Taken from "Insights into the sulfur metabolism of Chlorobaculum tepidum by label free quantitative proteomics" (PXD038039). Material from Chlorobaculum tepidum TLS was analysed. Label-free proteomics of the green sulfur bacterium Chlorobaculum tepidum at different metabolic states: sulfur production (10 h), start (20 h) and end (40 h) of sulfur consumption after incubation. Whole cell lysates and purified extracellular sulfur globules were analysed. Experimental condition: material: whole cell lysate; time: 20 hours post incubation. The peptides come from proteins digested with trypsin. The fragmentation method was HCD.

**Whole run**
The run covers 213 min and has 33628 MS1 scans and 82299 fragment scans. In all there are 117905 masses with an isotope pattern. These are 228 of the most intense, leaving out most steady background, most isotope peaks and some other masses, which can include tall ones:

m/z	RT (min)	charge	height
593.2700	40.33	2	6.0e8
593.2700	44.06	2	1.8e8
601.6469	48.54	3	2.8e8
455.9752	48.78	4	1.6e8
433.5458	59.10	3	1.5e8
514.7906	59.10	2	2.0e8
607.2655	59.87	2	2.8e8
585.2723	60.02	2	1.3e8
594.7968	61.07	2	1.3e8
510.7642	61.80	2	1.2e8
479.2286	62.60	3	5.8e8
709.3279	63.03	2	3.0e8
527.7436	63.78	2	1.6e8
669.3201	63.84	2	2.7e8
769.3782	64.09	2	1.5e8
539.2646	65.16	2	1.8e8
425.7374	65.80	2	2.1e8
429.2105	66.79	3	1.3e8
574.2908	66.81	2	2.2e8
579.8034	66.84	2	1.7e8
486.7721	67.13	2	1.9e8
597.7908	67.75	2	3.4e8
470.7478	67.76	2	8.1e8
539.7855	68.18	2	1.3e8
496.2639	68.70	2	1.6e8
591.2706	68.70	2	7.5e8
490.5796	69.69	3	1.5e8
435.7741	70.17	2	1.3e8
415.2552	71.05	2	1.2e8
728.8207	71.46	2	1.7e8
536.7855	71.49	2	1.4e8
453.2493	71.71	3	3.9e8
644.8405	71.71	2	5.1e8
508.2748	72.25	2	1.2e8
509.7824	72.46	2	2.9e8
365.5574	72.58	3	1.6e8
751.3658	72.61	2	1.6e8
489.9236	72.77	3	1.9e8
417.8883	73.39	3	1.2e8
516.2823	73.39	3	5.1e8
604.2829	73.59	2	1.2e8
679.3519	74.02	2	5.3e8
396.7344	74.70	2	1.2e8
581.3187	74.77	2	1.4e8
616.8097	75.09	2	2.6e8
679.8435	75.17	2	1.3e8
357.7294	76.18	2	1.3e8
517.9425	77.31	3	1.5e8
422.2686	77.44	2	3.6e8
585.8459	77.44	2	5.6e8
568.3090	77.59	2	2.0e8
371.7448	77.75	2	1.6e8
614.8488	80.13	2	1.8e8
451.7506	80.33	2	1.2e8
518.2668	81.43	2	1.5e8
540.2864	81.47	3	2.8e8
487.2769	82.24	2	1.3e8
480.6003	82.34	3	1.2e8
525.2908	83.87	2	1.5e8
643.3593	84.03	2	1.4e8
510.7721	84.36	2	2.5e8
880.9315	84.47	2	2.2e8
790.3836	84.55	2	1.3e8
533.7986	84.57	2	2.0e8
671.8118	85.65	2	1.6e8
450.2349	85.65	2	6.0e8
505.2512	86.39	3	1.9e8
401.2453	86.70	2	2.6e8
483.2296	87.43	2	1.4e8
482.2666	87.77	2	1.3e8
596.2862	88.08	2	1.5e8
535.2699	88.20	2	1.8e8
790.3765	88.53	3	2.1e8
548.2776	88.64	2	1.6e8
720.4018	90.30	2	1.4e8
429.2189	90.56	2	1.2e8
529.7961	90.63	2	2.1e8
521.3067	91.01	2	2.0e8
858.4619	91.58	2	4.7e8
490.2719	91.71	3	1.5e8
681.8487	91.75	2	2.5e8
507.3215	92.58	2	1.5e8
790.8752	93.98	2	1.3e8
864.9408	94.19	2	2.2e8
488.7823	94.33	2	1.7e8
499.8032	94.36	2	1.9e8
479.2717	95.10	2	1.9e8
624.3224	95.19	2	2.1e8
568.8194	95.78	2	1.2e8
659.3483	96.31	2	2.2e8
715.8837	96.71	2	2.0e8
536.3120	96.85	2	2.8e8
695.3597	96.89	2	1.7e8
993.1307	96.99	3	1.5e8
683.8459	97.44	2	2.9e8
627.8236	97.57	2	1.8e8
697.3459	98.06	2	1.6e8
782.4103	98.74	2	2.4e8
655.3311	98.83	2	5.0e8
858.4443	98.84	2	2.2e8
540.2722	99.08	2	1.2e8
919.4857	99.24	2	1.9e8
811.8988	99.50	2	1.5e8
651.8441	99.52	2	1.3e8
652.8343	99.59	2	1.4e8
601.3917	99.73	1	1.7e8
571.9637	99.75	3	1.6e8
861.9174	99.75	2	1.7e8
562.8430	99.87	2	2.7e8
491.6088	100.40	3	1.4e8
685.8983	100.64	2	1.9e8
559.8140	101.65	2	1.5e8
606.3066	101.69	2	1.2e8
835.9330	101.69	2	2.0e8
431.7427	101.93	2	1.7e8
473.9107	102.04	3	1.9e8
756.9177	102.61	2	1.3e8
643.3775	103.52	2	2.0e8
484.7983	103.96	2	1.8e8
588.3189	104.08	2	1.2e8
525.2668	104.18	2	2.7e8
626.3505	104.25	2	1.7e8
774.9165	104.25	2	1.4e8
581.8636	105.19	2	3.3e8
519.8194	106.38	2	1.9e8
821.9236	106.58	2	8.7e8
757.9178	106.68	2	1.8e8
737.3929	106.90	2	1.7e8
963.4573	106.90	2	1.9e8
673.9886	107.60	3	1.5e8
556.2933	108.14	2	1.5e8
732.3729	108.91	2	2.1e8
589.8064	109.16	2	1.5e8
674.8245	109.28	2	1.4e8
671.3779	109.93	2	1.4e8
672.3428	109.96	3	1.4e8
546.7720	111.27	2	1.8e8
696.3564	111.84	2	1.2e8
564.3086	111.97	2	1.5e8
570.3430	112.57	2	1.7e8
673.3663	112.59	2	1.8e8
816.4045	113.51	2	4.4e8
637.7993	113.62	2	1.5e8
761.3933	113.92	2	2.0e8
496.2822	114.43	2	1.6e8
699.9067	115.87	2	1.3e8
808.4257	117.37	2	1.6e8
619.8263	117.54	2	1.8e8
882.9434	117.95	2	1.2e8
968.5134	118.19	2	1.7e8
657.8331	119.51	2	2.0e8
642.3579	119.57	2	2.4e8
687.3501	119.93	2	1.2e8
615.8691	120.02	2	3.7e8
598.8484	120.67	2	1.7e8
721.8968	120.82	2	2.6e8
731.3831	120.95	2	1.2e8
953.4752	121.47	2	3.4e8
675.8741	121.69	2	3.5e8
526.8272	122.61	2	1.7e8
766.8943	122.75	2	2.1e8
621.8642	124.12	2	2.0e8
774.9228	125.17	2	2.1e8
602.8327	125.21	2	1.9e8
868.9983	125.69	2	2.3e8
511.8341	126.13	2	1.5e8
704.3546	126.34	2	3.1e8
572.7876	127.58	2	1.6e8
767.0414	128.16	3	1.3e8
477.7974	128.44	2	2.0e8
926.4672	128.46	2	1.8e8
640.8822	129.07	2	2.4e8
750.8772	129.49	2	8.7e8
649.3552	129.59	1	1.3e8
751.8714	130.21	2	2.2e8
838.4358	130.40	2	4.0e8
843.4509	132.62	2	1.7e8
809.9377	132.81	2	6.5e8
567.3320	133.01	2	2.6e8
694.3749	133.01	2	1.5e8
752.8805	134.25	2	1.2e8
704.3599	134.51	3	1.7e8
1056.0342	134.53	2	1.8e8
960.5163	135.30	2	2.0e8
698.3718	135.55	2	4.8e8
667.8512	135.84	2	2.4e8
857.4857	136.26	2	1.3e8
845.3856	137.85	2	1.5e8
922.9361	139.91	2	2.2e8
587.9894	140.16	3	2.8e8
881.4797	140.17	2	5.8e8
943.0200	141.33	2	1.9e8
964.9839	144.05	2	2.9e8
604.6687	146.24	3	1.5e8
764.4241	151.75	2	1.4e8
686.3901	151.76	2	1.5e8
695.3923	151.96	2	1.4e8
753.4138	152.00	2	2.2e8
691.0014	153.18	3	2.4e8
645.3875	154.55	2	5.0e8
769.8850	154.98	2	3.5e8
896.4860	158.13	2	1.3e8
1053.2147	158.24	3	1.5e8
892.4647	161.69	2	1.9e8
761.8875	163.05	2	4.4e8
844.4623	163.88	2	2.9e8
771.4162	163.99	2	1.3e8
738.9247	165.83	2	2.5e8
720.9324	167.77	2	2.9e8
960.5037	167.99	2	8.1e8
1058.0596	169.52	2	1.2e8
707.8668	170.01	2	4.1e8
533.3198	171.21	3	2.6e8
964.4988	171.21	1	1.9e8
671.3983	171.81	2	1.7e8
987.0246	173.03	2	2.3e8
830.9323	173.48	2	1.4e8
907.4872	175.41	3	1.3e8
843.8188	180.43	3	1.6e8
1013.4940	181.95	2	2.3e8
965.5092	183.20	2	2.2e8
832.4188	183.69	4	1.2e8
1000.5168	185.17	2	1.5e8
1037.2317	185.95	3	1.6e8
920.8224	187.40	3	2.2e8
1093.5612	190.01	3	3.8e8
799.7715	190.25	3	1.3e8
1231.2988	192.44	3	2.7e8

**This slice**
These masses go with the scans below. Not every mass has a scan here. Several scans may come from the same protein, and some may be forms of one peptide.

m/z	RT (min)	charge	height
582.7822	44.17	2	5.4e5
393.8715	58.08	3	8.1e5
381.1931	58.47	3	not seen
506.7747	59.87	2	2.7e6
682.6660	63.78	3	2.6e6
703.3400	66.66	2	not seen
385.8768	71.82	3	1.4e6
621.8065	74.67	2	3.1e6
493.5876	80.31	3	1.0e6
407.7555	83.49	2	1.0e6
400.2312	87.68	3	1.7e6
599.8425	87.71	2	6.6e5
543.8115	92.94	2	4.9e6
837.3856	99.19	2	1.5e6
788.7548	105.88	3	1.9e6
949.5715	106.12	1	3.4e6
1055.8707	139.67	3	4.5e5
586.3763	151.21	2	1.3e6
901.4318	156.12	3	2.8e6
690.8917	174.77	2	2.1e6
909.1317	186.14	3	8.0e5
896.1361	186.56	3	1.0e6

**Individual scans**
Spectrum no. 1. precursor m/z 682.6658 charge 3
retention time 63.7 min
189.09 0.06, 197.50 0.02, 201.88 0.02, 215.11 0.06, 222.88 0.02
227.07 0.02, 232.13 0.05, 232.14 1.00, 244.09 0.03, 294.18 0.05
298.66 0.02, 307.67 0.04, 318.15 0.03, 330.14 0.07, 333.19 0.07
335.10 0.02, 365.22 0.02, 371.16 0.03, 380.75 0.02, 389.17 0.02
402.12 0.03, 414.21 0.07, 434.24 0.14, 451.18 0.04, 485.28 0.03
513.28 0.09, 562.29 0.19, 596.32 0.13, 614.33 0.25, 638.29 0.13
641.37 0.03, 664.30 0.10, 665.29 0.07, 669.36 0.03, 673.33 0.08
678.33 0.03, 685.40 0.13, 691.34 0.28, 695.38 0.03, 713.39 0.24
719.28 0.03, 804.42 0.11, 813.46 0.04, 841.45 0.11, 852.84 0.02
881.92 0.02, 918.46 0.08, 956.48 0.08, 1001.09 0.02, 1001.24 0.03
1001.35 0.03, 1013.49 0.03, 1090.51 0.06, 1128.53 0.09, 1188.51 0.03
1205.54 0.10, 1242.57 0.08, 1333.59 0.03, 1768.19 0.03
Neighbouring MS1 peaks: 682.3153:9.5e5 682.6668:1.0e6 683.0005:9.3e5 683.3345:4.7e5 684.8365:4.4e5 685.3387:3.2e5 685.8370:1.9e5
Top candidate: RQEVTVQDGDNLEQTTGR - 99%
From: Type III restriction system endonuclease (res, Q8KDY3)
Assignments: 232.14 -> y2, 333.19 -> y3, 434.24 -> y4, 562.29 -> y5, 691.34 -> y6, 804.42 -> y7, 918.46 -> y8, 1090.51 -> y10, 1205.54 -> y11, 1333.59 -> y12, 414.21 -> b3, 513.28 -> b4, 614.33 -> b5, 307.67 -> b5++, 713.39 -> b6, 841.45 -> b7, 956.48 -> b8, 1013.49 -> b9, 1128.53 -> b10, 1242.57 -> b11, 678.33 -> b12++, 215.11 -> y2-NH3, 673.33 -> y6-H2O, 1188.51 -> y11-NH3, 596.32 -> b5-H2O, 298.66 -> b5-H2O++, 695.38 -> b6-H2O, 485.28 -> a4, 685.40 -> a6, 813.46 -> a7, 244.09 -> internal QD, 402.12 -> internal DGDN

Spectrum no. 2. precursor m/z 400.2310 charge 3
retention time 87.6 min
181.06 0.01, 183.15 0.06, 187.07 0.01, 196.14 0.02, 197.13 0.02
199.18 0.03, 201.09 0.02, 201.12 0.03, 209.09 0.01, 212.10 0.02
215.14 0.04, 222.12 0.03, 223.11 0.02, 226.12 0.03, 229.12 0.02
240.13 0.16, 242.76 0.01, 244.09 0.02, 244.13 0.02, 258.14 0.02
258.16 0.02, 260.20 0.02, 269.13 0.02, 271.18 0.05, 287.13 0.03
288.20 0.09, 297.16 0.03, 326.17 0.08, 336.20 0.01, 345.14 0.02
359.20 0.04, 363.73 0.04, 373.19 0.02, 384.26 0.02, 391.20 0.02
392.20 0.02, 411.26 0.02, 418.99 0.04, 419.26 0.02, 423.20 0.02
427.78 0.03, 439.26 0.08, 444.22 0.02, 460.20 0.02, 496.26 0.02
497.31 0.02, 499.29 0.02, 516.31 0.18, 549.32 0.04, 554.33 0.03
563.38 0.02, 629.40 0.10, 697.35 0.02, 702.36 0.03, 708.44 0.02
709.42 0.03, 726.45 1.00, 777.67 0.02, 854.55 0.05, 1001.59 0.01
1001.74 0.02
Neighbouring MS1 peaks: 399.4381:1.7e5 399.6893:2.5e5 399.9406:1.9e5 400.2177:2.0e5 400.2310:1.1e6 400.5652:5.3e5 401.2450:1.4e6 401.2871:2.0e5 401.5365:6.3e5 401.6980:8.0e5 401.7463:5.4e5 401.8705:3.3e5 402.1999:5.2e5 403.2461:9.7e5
Top candidate: TGGEKPIDLIR - 99%
From: Type III restriction system endonuclease (res, Q8KDY3)
Assignments: 288.20 -> y2, 516.31 -> y4, 629.40 -> y5, 726.45 -> y6, 363.73 -> y6++, 854.55 -> y7, 427.78 -> y7++, 549.32 -> y10++, 345.14 -> b4, 271.18 -> y2-NH3, 384.26 -> y3-NH3, 499.29 -> y4-NH3, 708.44 -> y6-H2O, 709.42 -> y6-NH3, 419.26 -> y7-NH3++, 187.07 -> internal GE, 201.12 -> internal ID-CO, 229.12 -> internal ID, 240.13 -> internal EK-H2O, 244.09 -> internal GGE, 258.14 -> internal EK, 326.17 -> internal PID, 439.26 -> internal PIDL

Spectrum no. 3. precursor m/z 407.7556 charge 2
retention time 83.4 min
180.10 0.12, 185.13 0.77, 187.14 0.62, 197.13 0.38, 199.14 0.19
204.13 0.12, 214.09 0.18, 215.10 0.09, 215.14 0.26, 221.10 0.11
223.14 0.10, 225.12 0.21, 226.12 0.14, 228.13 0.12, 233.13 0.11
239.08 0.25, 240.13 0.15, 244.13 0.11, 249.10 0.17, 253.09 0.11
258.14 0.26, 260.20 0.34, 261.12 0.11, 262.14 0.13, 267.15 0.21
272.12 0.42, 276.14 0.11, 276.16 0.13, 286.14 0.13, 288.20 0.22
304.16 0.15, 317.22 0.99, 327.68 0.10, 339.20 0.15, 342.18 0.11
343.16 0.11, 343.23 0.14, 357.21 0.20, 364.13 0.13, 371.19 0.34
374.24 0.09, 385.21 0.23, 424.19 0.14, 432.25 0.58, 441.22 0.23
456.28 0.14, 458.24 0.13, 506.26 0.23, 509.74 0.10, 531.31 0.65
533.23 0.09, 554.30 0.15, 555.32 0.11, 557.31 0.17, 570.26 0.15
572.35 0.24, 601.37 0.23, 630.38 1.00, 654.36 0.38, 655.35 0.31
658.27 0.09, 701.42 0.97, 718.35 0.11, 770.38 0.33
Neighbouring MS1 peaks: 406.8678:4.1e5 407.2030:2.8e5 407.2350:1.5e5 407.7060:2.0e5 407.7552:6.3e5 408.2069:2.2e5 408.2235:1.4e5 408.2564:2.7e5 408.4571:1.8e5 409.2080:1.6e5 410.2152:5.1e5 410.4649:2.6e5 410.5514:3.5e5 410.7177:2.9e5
Top candidate: LAVVDGIK - 99%
From: Type III restriction system endonuclease (res, Q8KDY3)
Assignments: 260.20 -> y2, 317.22 -> y3, 432.25 -> y4, 531.31 -> y5, 630.38 -> y6, 701.42 -> y7, 185.13 -> b2, 272.12 -> internal VDG, 286.14 -> internal DGI, 371.19 -> internal VVDG, 385.21 -> internal AVVD
Likely co-fragmented peptide: FFQAVQHDTLHER, 4+, precursor 407.70. Ions: 304.16 -> y2, 441.22 -> y3, 554.30 -> y4, 655.35 -> y5, 770.38 -> y6

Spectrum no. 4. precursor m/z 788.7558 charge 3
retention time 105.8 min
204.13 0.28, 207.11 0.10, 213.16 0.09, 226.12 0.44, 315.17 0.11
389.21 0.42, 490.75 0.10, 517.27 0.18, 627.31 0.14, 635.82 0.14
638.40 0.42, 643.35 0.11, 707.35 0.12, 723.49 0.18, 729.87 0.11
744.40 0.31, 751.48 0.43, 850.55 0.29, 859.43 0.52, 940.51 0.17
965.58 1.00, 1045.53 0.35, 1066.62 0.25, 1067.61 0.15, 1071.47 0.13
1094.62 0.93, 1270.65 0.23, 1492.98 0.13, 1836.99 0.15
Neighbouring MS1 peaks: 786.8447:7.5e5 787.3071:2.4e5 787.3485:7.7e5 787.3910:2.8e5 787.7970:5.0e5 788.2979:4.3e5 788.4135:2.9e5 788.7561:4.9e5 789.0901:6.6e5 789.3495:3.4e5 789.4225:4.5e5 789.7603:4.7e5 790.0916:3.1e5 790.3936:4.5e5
Top candidate: ATRPIVIVDEPQSVDGGLQGQGK - 99%
From: Type III restriction system endonuclease (res, Q8KDY3)
Assignments: 204.13 -> y2, 389.21 -> y4, 517.27 -> y5, 744.40 -> y8, 859.43 -> y9, 1045.53 -> y11, 1270.65 -> y13, 635.82 -> y13++, 638.40 -> b6, 751.48 -> b7, 850.55 -> b8, 965.58 -> b9, 1094.62 -> b10, 315.17 -> y3-NH3, 627.31 -> y13-NH3++, 723.49 -> a7, 1066.62 -> a10, 213.16 -> internal IV, 226.12 -> internal PQ

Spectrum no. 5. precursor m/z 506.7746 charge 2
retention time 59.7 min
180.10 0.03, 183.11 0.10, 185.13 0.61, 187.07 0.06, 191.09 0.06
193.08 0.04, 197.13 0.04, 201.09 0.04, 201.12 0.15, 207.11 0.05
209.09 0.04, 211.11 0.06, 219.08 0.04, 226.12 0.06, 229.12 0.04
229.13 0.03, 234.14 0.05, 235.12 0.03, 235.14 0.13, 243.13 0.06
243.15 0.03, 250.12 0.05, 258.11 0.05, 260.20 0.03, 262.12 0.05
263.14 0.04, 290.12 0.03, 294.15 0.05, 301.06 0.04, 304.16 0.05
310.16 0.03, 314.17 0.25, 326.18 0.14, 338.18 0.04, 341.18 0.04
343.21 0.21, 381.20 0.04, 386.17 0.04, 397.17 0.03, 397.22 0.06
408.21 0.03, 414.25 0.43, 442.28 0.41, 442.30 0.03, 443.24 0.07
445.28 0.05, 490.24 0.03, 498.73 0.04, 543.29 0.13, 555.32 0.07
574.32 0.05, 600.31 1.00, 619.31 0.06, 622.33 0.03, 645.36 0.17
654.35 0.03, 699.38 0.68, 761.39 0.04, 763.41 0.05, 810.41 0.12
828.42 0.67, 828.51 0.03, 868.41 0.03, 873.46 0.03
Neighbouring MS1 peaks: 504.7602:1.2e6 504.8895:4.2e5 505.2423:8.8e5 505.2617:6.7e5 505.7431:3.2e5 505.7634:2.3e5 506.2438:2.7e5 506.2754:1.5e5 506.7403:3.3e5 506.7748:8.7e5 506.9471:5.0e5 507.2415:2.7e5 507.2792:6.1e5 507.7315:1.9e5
Top candidate: ALEVGEAPAR - 99%
From: Type III restriction system endonuclease (res, Q8KDY3)
Assignments: 343.21 -> y3, 414.25 -> y4, 543.29 -> y5, 600.31 -> y6, 699.38 -> y7, 828.42 -> y8, 185.13 -> b2, 314.17 -> b3, 229.13 -> y2-NH3, 326.18 -> y3-NH3, 397.22 -> y4-NH3, 263.14 -> y5-H2O++, 810.41 -> y8-H2O, 187.07 -> internal GE, 201.09 -> internal EA, 201.12 -> internal EV-CO, 211.11 -> internal EV-H2O, 229.12 -> internal EV, 243.13 -> internal LE, 258.11 -> internal GEA

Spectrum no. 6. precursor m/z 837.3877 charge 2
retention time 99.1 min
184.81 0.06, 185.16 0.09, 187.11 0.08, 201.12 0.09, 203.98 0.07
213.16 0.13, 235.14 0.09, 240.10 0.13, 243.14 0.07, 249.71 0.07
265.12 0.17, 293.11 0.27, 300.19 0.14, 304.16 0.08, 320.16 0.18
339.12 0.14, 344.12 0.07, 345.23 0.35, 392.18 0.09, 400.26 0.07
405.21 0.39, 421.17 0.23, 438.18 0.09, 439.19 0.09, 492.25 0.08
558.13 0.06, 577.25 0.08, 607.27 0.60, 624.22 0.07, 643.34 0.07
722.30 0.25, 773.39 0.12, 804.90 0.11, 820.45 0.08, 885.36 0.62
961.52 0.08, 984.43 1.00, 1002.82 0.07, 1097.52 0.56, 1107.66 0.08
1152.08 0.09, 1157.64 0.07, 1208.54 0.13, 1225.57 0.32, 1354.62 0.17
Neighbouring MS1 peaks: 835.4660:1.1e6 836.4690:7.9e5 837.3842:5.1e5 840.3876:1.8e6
Top candidate: GVYEQIVYDSDTER - 99%
From: Type III restriction system endonuclease (res, Q8KDY3)
Assignments: 304.16 -> y2, 405.21 -> y3, 607.27 -> y5, 722.30 -> y6, 885.36 -> y7, 984.43 -> y8, 1097.52 -> y9, 1225.57 -> y10, 1354.62 -> y11, 320.16 -> b3, 1208.54 -> y10-NH3, 185.16 -> internal IV-CO, 213.16 -> internal IV, 265.12 -> internal YE-CO, 293.11 -> internal YE, 392.18 -> internal VYE, 421.17 -> internal YEQ

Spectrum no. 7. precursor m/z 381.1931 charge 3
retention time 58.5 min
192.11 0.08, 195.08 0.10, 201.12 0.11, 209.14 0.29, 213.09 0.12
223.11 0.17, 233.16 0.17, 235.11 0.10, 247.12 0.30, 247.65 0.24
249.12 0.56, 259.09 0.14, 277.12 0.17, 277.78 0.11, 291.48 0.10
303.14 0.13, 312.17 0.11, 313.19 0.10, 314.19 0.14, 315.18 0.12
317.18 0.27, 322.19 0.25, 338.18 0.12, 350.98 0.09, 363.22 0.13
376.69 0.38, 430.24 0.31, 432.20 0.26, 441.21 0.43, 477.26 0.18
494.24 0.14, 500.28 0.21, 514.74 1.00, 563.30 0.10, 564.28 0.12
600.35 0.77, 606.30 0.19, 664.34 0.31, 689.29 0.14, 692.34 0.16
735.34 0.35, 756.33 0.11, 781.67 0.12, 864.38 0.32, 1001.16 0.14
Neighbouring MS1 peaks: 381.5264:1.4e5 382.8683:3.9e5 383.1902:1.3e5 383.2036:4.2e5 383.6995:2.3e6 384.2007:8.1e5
Top candidate: IFEEEYRR - 98%
From: Type III restriction system endonuclease (res, Q8KDY3)
Assignments: 247.65 -> y3++, 312.17 -> y4++, 376.69 -> y5++, 441.21 -> y6++, 514.74 -> y7++, 314.19 -> y2-NH3, 477.26 -> y3-NH3, 606.30 -> y4-NH3, 735.34 -> y5-NH3, 864.38 -> y6-NH3, 432.20 -> y6-H2O++, 233.16 -> a2

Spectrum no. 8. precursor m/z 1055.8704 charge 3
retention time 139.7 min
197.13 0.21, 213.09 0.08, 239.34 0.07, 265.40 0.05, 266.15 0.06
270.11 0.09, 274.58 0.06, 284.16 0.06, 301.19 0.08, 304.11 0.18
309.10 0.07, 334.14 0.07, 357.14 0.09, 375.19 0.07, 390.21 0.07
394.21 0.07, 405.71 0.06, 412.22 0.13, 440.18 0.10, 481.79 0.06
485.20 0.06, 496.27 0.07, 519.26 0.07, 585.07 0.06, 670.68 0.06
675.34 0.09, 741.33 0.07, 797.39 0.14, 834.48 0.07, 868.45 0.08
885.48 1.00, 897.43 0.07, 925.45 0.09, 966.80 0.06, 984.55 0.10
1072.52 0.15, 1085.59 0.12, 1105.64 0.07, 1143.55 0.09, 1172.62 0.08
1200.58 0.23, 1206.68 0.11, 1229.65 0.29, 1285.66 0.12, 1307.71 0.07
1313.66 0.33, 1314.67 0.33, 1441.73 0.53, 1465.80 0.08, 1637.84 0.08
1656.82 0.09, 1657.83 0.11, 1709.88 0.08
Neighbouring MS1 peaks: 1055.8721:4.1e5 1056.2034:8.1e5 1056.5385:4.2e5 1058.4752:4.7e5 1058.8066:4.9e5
Top candidate: FGVVEQHQFAGIPVSQPDGSTVPLGVEQSR - 99%
From: Type III restriction system endonuclease (res, Q8KDY3)
Assignments: 390.21 -> y3, 519.26 -> y4, 675.34 -> y6, 885.48 -> y8, 984.55 -> y9, 1085.59 -> y10, 1172.62 -> y11, 1229.65 -> y12, 1441.73 -> y14, 1656.82 -> y16, 797.39 -> b7, 925.45 -> b8, 1072.52 -> b9, 1143.55 -> b10, 1200.58 -> b11, 1313.66 -> b12, 868.45 -> y8-NH3, 1285.66 -> a12, 197.13 -> internal PV, 213.09 -> internal PD, 266.15 -> internal PVS-H2O, 270.11 -> internal PDG, 284.16 -> internal PVS, 357.14 -> internal PDGS, 412.22 -> internal PVSQ, 496.27 -> internal PLGVE, 1314.67 -> b12 iso1, 1657.83 -> y16 iso1

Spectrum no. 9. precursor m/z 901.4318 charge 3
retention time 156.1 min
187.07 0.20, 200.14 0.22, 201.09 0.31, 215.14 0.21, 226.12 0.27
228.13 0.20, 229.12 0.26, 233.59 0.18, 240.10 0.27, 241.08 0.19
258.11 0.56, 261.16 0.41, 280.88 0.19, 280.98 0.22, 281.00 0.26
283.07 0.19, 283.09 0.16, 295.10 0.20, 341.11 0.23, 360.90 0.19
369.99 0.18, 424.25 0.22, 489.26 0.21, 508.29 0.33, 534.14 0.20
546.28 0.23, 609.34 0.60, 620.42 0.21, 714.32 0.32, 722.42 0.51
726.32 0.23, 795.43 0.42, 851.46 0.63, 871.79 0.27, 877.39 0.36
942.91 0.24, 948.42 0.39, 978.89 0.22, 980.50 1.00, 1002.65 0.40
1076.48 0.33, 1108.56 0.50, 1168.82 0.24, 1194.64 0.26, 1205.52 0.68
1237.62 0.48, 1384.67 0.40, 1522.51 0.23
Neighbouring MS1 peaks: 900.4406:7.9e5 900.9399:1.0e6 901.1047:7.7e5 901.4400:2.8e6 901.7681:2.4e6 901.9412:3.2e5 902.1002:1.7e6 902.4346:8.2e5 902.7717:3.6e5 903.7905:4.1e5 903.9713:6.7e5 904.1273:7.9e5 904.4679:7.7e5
Top candidate: LGNEHYYAQELFEQEELTGYLR - 99%
From: Type III restriction system endonuclease (res, Q8KDY3)
Assignments: 508.29 -> y4, 609.34 -> y5, 722.42 -> y6, 851.46 -> y7, 980.50 -> y8, 1108.56 -> y9, 1237.62 -> y10, 1384.67 -> y11, 714.32 -> b6, 877.39 -> b7, 948.42 -> b8, 1076.48 -> b9, 1205.52 -> b10, 215.14 -> internal LT, 240.10 -> internal QE-H2O, 258.11 -> internal QE

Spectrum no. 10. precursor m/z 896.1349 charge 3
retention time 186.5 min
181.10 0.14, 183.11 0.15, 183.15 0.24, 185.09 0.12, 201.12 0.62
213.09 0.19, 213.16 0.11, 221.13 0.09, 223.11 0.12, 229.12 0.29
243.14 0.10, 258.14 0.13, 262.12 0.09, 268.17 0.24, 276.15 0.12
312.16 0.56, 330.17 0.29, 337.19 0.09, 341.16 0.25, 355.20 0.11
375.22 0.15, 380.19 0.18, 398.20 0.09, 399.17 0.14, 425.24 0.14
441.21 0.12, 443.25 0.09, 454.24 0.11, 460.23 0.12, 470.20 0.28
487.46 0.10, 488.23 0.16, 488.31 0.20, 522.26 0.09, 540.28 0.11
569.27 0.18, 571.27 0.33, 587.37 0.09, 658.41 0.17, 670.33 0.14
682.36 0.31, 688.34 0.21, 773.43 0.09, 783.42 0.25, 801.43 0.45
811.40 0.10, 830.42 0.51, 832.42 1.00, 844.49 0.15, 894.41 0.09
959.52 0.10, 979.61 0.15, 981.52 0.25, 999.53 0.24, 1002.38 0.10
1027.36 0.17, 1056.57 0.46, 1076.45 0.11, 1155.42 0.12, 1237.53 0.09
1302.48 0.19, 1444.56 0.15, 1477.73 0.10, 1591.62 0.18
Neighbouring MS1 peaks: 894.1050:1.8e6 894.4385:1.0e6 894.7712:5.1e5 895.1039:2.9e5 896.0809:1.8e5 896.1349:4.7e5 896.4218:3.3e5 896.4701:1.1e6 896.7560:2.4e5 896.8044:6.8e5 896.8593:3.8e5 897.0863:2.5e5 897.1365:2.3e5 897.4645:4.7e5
Top candidate: LPGWFTVPTPLGSYNPDWAVLVEK - 99%
From: Type III restriction system endonuclease (res, Q8KDY3)
Assignments: 276.15 -> y2, 375.22 -> y3, 488.31 -> y4, 587.37 -> y5, 658.41 -> y6, 844.49 -> y7, 959.52 -> y8, 1056.57 -> y9, 1477.73 -> y13, 268.17 -> b3, 454.24 -> b4, 801.43 -> b7, 999.53 -> b9, 258.14 -> y2-H2O, 783.42 -> b7-H2O, 981.52 -> b9-H2O, 183.15 -> a2, 773.43 -> a7, 341.16 -> internal PGW, 355.20 -> internal PLGS, 399.17 -> internal PDW, 470.20 -> internal PDWA, 488.23 -> internal PGWF, 569.27 -> internal PDWAV, 682.36 -> internal PDWAVL, 688.34 -> internal PGWFTV

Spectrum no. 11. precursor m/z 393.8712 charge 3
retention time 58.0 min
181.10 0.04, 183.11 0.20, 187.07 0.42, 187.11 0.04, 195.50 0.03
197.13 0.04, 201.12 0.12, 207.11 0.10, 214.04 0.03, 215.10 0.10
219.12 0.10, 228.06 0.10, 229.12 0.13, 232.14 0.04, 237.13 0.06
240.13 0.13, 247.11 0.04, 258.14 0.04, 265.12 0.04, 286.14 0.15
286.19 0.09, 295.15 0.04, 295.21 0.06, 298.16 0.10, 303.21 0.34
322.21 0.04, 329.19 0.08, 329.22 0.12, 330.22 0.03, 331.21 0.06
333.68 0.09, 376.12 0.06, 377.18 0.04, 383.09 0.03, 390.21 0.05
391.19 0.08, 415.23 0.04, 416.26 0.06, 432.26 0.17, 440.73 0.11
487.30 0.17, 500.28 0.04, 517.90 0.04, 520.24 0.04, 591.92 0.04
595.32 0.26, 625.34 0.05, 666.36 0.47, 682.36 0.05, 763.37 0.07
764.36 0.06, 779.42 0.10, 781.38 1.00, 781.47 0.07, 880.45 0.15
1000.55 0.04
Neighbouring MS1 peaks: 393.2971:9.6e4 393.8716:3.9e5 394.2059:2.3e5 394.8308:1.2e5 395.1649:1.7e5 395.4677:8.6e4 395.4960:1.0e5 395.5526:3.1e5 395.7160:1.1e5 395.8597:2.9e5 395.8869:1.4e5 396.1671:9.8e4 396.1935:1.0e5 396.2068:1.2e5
Top candidate: LDAVDAYEKR - 99%
From: Type III restriction system endonuclease (res, Q8KDY3)
Assignments: 303.21 -> y2, 432.26 -> y3, 595.32 -> y4, 298.16 -> y4++, 666.36 -> y5, 333.68 -> y5++, 781.38 -> y6, 391.19 -> y6++, 880.45 -> y7, 440.73 -> y7++, 229.12 -> b2, 286.19 -> y2-NH3, 415.23 -> y3-NH3, 763.37 -> y6-H2O, 764.36 -> y6-NH3, 201.12 -> a2, 187.07 -> internal DA, 187.11 -> internal VD-CO, 215.10 -> internal VD, 240.13 -> internal EK-H2O, 258.14 -> internal EK, 286.14 -> internal DAV

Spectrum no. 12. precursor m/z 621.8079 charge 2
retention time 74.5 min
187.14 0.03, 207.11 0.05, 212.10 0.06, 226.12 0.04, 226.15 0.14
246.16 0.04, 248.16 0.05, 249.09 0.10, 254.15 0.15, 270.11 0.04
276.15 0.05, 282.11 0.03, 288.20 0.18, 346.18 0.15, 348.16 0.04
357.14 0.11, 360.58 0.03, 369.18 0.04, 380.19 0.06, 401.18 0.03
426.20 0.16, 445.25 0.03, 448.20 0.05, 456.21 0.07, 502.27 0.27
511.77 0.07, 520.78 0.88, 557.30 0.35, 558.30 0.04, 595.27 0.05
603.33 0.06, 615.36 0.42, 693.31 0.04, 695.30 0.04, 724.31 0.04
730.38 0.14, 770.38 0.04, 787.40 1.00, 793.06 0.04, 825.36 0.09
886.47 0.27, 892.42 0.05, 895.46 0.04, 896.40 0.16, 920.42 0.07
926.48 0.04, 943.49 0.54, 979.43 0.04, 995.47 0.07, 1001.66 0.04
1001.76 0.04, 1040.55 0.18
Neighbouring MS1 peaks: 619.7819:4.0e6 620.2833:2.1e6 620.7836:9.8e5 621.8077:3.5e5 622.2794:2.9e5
Top candidate: SDPGVGDLGVGNR - 99%
From: Type III restriction system endonuclease (res, Q8KDY3)
Assignments: 346.18 -> y3, 445.25 -> y4, 502.27 -> y5, 615.36 -> y6, 730.38 -> y7, 787.40 -> y8, 886.47 -> y9, 943.49 -> y10, 1040.55 -> y11, 520.78 -> y11++, 357.14 -> b4, 456.21 -> b5, 770.38 -> y8-NH3, 511.77 -> y11-H2O++, 282.11 -> b3-H2O, 254.15 -> internal PGV, 270.11 -> internal DPG, 369.18 -> internal DPGV, 426.20 -> internal PGVGD
Likely co-fragmented peptide: M[+15.9949]TVATEFGDEK, 2+, precursor 622.28. Ions: 249.09 -> b2, 276.15 -> y2, 348.16 -> b3, 448.20 -> y4, 595.27 -> y5, 724.31 -> y6, 825.36 -> y7, 896.40 -> y8, 995.47 -> y9

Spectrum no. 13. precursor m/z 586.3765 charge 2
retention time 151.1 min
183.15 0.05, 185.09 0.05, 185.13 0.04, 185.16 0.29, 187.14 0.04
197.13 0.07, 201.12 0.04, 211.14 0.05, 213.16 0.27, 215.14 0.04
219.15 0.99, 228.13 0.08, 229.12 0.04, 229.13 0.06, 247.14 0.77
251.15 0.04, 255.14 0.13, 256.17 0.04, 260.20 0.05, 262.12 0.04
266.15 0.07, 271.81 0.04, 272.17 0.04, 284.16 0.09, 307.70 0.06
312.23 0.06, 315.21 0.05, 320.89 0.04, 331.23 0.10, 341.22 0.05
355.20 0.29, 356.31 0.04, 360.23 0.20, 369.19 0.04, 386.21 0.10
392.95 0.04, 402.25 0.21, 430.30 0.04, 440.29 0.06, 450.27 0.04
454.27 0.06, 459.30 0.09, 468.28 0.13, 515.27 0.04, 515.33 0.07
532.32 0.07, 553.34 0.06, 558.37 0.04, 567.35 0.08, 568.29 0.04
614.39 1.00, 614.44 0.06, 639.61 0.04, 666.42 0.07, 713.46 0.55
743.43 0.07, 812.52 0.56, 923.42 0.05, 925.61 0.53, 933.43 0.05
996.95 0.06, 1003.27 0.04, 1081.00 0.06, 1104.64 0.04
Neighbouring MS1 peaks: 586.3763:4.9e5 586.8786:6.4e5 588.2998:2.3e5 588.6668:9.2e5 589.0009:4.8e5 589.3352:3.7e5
Top candidate: FVIVVPSVAIK - 99%
From: Type III restriction system endonuclease (res, Q8KDY3)
Assignments: 260.20 -> y2, 331.23 -> y3, 430.30 -> y4, 614.39 -> y6, 307.70 -> y6++, 713.46 -> y7, 812.52 -> y8, 925.61 -> y9, 247.14 -> b2, 360.23 -> b3, 459.30 -> b4, 558.37 -> b5, 219.15 -> a2, 185.09 -> internal PS, 185.13 -> internal AI, 185.16 -> internal VI-CO, 197.13 -> internal VP, 213.16 -> internal VI, 266.15 -> internal VPS-H2O, 284.16 -> internal VPS, 312.23 -> internal VIV, 355.20 -> internal PSVA, 468.28 -> internal PSVAI

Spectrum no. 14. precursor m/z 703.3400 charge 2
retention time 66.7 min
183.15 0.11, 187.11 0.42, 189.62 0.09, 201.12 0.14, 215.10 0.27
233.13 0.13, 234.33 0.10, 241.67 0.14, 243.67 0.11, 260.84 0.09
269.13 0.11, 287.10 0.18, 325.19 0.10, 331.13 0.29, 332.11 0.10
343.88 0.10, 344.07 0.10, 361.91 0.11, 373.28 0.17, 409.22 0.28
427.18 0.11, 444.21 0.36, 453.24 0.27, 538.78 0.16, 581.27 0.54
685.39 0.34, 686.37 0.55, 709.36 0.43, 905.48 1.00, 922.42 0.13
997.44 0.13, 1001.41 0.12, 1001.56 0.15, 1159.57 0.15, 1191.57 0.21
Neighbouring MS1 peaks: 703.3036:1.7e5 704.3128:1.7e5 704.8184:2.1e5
Top candidate: DVDGNPVKGDYAR - 99%
From: Type III restriction system endonuclease (res, Q8KDY3)
Assignments: 409.22 -> y3, 581.27 -> y5, 709.36 -> y6, 905.48 -> y8, 453.24 -> y8++, 538.78 -> y10++, 1191.57 -> y11, 215.10 -> b2, 997.44 -> b10, 187.11 -> a2, 269.13 -> internal GNP, 287.10 -> internal DGN

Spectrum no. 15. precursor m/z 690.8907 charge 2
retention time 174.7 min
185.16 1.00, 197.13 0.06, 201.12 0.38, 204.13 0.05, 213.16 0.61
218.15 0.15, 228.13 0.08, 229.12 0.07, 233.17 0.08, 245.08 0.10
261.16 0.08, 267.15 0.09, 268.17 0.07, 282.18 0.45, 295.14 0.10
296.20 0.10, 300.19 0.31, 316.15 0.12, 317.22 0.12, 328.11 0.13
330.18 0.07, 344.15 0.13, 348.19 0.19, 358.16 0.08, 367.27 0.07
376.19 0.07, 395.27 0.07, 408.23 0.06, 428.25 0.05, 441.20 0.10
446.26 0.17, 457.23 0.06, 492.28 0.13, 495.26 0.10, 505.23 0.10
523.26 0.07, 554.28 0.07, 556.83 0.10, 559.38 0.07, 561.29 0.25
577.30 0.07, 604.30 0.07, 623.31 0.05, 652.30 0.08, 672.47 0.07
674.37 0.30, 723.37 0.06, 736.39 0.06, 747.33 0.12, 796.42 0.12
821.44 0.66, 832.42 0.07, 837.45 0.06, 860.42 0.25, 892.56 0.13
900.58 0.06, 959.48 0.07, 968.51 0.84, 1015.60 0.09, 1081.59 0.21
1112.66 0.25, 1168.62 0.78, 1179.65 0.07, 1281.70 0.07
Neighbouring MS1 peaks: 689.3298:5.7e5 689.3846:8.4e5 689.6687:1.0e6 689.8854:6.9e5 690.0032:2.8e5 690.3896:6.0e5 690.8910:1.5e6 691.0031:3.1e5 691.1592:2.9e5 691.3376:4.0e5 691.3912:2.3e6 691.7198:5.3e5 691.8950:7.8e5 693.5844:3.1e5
Top candidate: VLSLFFIDEVAK - 99%
From: Type III restriction system endonuclease (res, Q8KDY3)
Assignments: 218.15 -> y2, 317.22 -> y3, 446.26 -> y4, 561.29 -> y5, 674.37 -> y6, 821.44 -> y7, 968.51 -> y8, 1081.59 -> y9, 1168.62 -> y10, 1281.70 -> y11, 213.16 -> b2, 300.19 -> b3, 201.12 -> y2-NH3, 428.25 -> y4-H2O, 282.18 -> b3-H2O, 395.27 -> b4-H2O, 185.16 -> a2, 229.12 -> internal ID, 233.17 -> internal LF-CO, 245.08 -> internal DE, 261.16 -> internal LF, 267.15 -> internal FF-CO, 295.14 -> internal FF, 330.18 -> internal SLF-H2O, 344.15 -> internal DEV, 348.19 -> internal SLF, 358.16 -> internal IDE, 376.19 -> internal FID, 408.23 -> internal LFF, 457.23 -> internal IDEV, 495.26 -> internal SLFF, 505.23 -> internal FIDE, 523.26 -> internal FFID
Likely co-fragmented peptide: KIM[+15.9949]DEGGLVPDDLIISLVK, 3+, precursor 691.05. Ions: 559.38 -> y5, 672.47 -> y6, 747.33 -> b7, 860.42 -> b8, 900.58 -> y8, 959.48 -> b9, 1015.60 -> y9, 1112.66 -> y10

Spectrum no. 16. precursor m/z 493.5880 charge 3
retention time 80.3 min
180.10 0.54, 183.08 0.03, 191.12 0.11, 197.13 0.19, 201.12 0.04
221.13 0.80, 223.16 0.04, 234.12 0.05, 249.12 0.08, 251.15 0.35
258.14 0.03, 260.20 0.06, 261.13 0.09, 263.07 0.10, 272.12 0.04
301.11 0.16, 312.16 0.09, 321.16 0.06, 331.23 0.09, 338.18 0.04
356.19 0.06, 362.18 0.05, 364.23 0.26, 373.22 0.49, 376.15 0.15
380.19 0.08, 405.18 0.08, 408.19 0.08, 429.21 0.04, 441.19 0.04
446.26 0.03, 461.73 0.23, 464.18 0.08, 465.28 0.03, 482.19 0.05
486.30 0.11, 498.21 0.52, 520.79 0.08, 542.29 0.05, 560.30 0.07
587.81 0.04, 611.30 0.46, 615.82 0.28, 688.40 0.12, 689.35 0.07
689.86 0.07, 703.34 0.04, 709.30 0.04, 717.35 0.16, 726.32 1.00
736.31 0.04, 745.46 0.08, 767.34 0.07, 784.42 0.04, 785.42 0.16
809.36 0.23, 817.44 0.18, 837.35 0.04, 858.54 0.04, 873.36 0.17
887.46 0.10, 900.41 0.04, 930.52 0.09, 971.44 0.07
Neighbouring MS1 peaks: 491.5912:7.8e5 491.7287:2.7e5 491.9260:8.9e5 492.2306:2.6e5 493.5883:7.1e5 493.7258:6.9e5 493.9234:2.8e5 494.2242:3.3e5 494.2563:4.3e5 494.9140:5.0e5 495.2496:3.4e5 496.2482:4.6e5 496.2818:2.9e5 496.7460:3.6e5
Top candidate: TFGDQLEKNDAIK - 99%
From: Type III restriction system endonuclease (res, Q8KDY3)
Assignments: 260.20 -> y2, 331.23 -> y3, 446.26 -> y4, 560.30 -> y5, 688.40 -> y6, 817.44 -> y7, 930.52 -> y8, 615.82 -> y11++, 689.35 -> y12++, 249.12 -> b2, 542.29 -> y5-H2O, 520.79 -> y9-H2O++, 221.13 -> a2, 301.11 -> internal GDQ, 429.21 -> internal KNDA, 689.86 -> y12++ iso1

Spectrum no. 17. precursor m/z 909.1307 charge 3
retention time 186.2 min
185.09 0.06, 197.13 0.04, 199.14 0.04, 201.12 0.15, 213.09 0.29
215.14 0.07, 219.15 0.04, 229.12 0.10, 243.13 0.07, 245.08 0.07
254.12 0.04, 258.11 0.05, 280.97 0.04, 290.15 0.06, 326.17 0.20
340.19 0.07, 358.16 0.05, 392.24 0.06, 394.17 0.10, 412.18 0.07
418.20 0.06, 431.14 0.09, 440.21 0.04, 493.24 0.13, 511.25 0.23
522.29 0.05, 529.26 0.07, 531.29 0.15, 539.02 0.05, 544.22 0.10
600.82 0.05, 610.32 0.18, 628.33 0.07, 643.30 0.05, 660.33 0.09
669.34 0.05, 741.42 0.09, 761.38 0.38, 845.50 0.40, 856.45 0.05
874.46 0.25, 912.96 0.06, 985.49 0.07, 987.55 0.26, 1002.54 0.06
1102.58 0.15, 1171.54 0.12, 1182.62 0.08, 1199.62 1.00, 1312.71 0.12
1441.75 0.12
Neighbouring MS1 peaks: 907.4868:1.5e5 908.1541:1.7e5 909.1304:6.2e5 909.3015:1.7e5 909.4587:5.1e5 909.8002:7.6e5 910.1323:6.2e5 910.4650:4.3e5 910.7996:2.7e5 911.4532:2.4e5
Top candidate: EGAATVVIDEADIELPDLLTELQDR - 99%
From: Type III restriction system endonuclease (res, Q8KDY3)
Assignments: 290.15 -> y2, 418.20 -> y3, 531.29 -> y4, 660.33 -> y5, 761.38 -> y6, 874.46 -> y7, 987.55 -> y8, 1102.58 -> y9, 1199.62 -> y10, 1312.71 -> y11, 1441.75 -> y12, 258.11 -> b3, 529.26 -> b6, 628.33 -> b7, 741.42 -> b8, 856.45 -> b9, 985.49 -> b10, 1171.54 -> b12, 412.18 -> b5-H2O, 511.25 -> b6-H2O, 610.32 -> b7-H2O, 185.09 -> internal PD-CO, 197.13 -> internal LT-H2O, 199.14 -> internal VV, 201.12 -> internal TV, 213.09 -> internal PD, 215.14 -> internal LT, 229.12 -> internal ID, 243.13 -> internal IE, 245.08 -> internal DE, 326.17 -> internal LPD, 340.19 -> internal ELP, 358.16 -> internal IDE, 431.14 -> internal DEAD, 669.34 -> internal PDLLTE

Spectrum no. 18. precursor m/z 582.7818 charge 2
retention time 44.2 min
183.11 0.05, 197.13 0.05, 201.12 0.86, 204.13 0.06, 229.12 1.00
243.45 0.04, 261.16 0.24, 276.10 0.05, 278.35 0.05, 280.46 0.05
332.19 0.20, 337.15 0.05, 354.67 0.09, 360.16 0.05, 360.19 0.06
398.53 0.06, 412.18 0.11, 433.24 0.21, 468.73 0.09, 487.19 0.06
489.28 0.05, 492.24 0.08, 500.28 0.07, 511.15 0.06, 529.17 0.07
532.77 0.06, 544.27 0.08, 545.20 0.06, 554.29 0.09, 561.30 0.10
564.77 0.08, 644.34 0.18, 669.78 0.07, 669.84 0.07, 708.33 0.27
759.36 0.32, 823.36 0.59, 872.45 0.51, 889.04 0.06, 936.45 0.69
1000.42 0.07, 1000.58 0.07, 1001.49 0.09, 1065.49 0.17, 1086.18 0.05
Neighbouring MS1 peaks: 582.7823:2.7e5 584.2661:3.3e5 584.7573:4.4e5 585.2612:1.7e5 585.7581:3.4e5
Top candidate: VELDM[+15.9949]QTAGGK - 99%
From: Type III restriction system endonuclease (res, Q8KDY3)
Assignments: 204.13 -> y2, 261.16 -> y3, 332.19 -> y4, 433.24 -> y5, 561.30 -> y6, 708.33 -> y7, 354.67 -> y7++, 823.36 -> y8, 412.18 -> y8++, 936.45 -> y9, 468.73 -> y9++, 1065.49 -> y10, 229.12 -> b2, 544.27 -> y6-NH3, 644.34 -> y7-CH4SO, 759.36 -> y8-CH4SO, 872.45 -> y9-CH4SO, 1001.49 -> y10-CH4SO, 201.12 -> a2, 276.10 -> internal M[+15.9949]Q

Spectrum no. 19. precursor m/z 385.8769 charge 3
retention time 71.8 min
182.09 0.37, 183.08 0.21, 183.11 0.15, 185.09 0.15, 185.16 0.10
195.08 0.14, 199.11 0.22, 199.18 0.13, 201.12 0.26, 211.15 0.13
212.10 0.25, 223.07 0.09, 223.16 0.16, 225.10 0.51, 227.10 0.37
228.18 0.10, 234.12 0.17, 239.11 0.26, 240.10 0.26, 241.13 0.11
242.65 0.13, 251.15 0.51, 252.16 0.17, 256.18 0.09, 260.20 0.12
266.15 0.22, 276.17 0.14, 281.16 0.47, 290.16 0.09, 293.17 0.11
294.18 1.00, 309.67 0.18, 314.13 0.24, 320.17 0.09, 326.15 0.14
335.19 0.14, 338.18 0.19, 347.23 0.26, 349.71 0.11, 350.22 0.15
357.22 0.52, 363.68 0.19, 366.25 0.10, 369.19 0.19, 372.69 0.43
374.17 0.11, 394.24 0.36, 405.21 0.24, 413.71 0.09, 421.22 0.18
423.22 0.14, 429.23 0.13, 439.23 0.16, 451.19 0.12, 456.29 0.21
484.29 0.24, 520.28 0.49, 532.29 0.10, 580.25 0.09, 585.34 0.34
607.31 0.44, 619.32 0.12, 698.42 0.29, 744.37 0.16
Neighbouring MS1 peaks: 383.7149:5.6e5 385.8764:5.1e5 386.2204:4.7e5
Top candidate: QAVLHSPEFK - 99%
From: Type III restriction system endonuclease (res, Q8KDY3)
Assignments: 294.18 -> y2, 423.22 -> y3, 520.28 -> y4, 607.31 -> y5, 744.37 -> y6, 372.69 -> y6++, 429.23 -> y7++, 276.17 -> y2-H2O, 405.21 -> y3-H2O, 363.68 -> y6-H2O++, 182.09 -> b2-H2O, 183.08 -> b2-NH3, 281.16 -> b3-H2O, 394.24 -> b4-H2O, 532.29 -> b5-NH3, 266.15 -> b5-H2O++, 619.32 -> b6-NH3, 309.67 -> b6-H2O++, 314.13 -> internal SPE, 320.17 -> internal LHS-H2O, 338.18 -> internal LHS, 350.22 -> internal VLH, 374.17 -> internal PEF, 451.19 -> internal HSPE
Likely co-fragmented peptide: EQSLLTHSIK, 3+, precursor 385.88. Ions: 260.20 -> y2, 347.23 -> y3, 484.29 -> y4, 585.34 -> y5, 698.42 -> y6

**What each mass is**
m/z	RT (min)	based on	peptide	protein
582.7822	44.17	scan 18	VELDM[+15.9949]QTAGGK	res
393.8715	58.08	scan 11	LDAVDAYEKR	res
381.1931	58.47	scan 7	IFEEEYRR	res
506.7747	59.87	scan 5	ALEVGEAPAR	res
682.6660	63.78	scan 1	RQEVTVQDGDNLEQTTGR	res
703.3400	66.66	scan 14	DVDGNPVKGDYAR	res
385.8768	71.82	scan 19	QAVLHSPEFK	res
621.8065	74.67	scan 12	SDPGVGDLGVGNR	res
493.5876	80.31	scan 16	TFGDQLEKNDAIK	res
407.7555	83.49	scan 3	LAVVDGIK	res
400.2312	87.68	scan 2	TGGEKPIDLIR	res
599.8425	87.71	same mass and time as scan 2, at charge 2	TGGEKPIDLIR	res
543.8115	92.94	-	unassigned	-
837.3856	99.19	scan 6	GVYEQIVYDSDTER	res
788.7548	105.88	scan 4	ATRPIVIVDEPQSVDGGLQGQGK	res
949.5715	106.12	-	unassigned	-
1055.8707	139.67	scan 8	FGVVEQHQFAGIPVSQPDGSTVPLGVEQSR	res
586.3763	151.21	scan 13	FVIVVPSVAIK	res
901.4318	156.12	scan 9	LGNEHYYAQELFEQEELTGYLR	res
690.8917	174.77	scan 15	VLSLFFIDEVAK	res
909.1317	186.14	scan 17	EGAATVVIDEADIELPDLLTELQDR	res
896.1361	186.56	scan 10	LPGWFTVPTPLGSYNPDWAVLVEK	res

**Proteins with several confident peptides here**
- Scans 1, 2, 3, 4, 5, 6, 7, 8, 9, 10, 11, 12, 13, 14, 15, 16, 17, 18 and 19: 19 peptides of Type III restriction system endonuclease (res, Q8KDY3). These scans cover residues 46-58, 120-130, 200-233, 261-270, 307-317, 320-337, 408-419, 424-444, 602-631, 701-710, 770-794, 836-843, 847-868, 876-902, 907-930 and 968-977 of its 991 residues.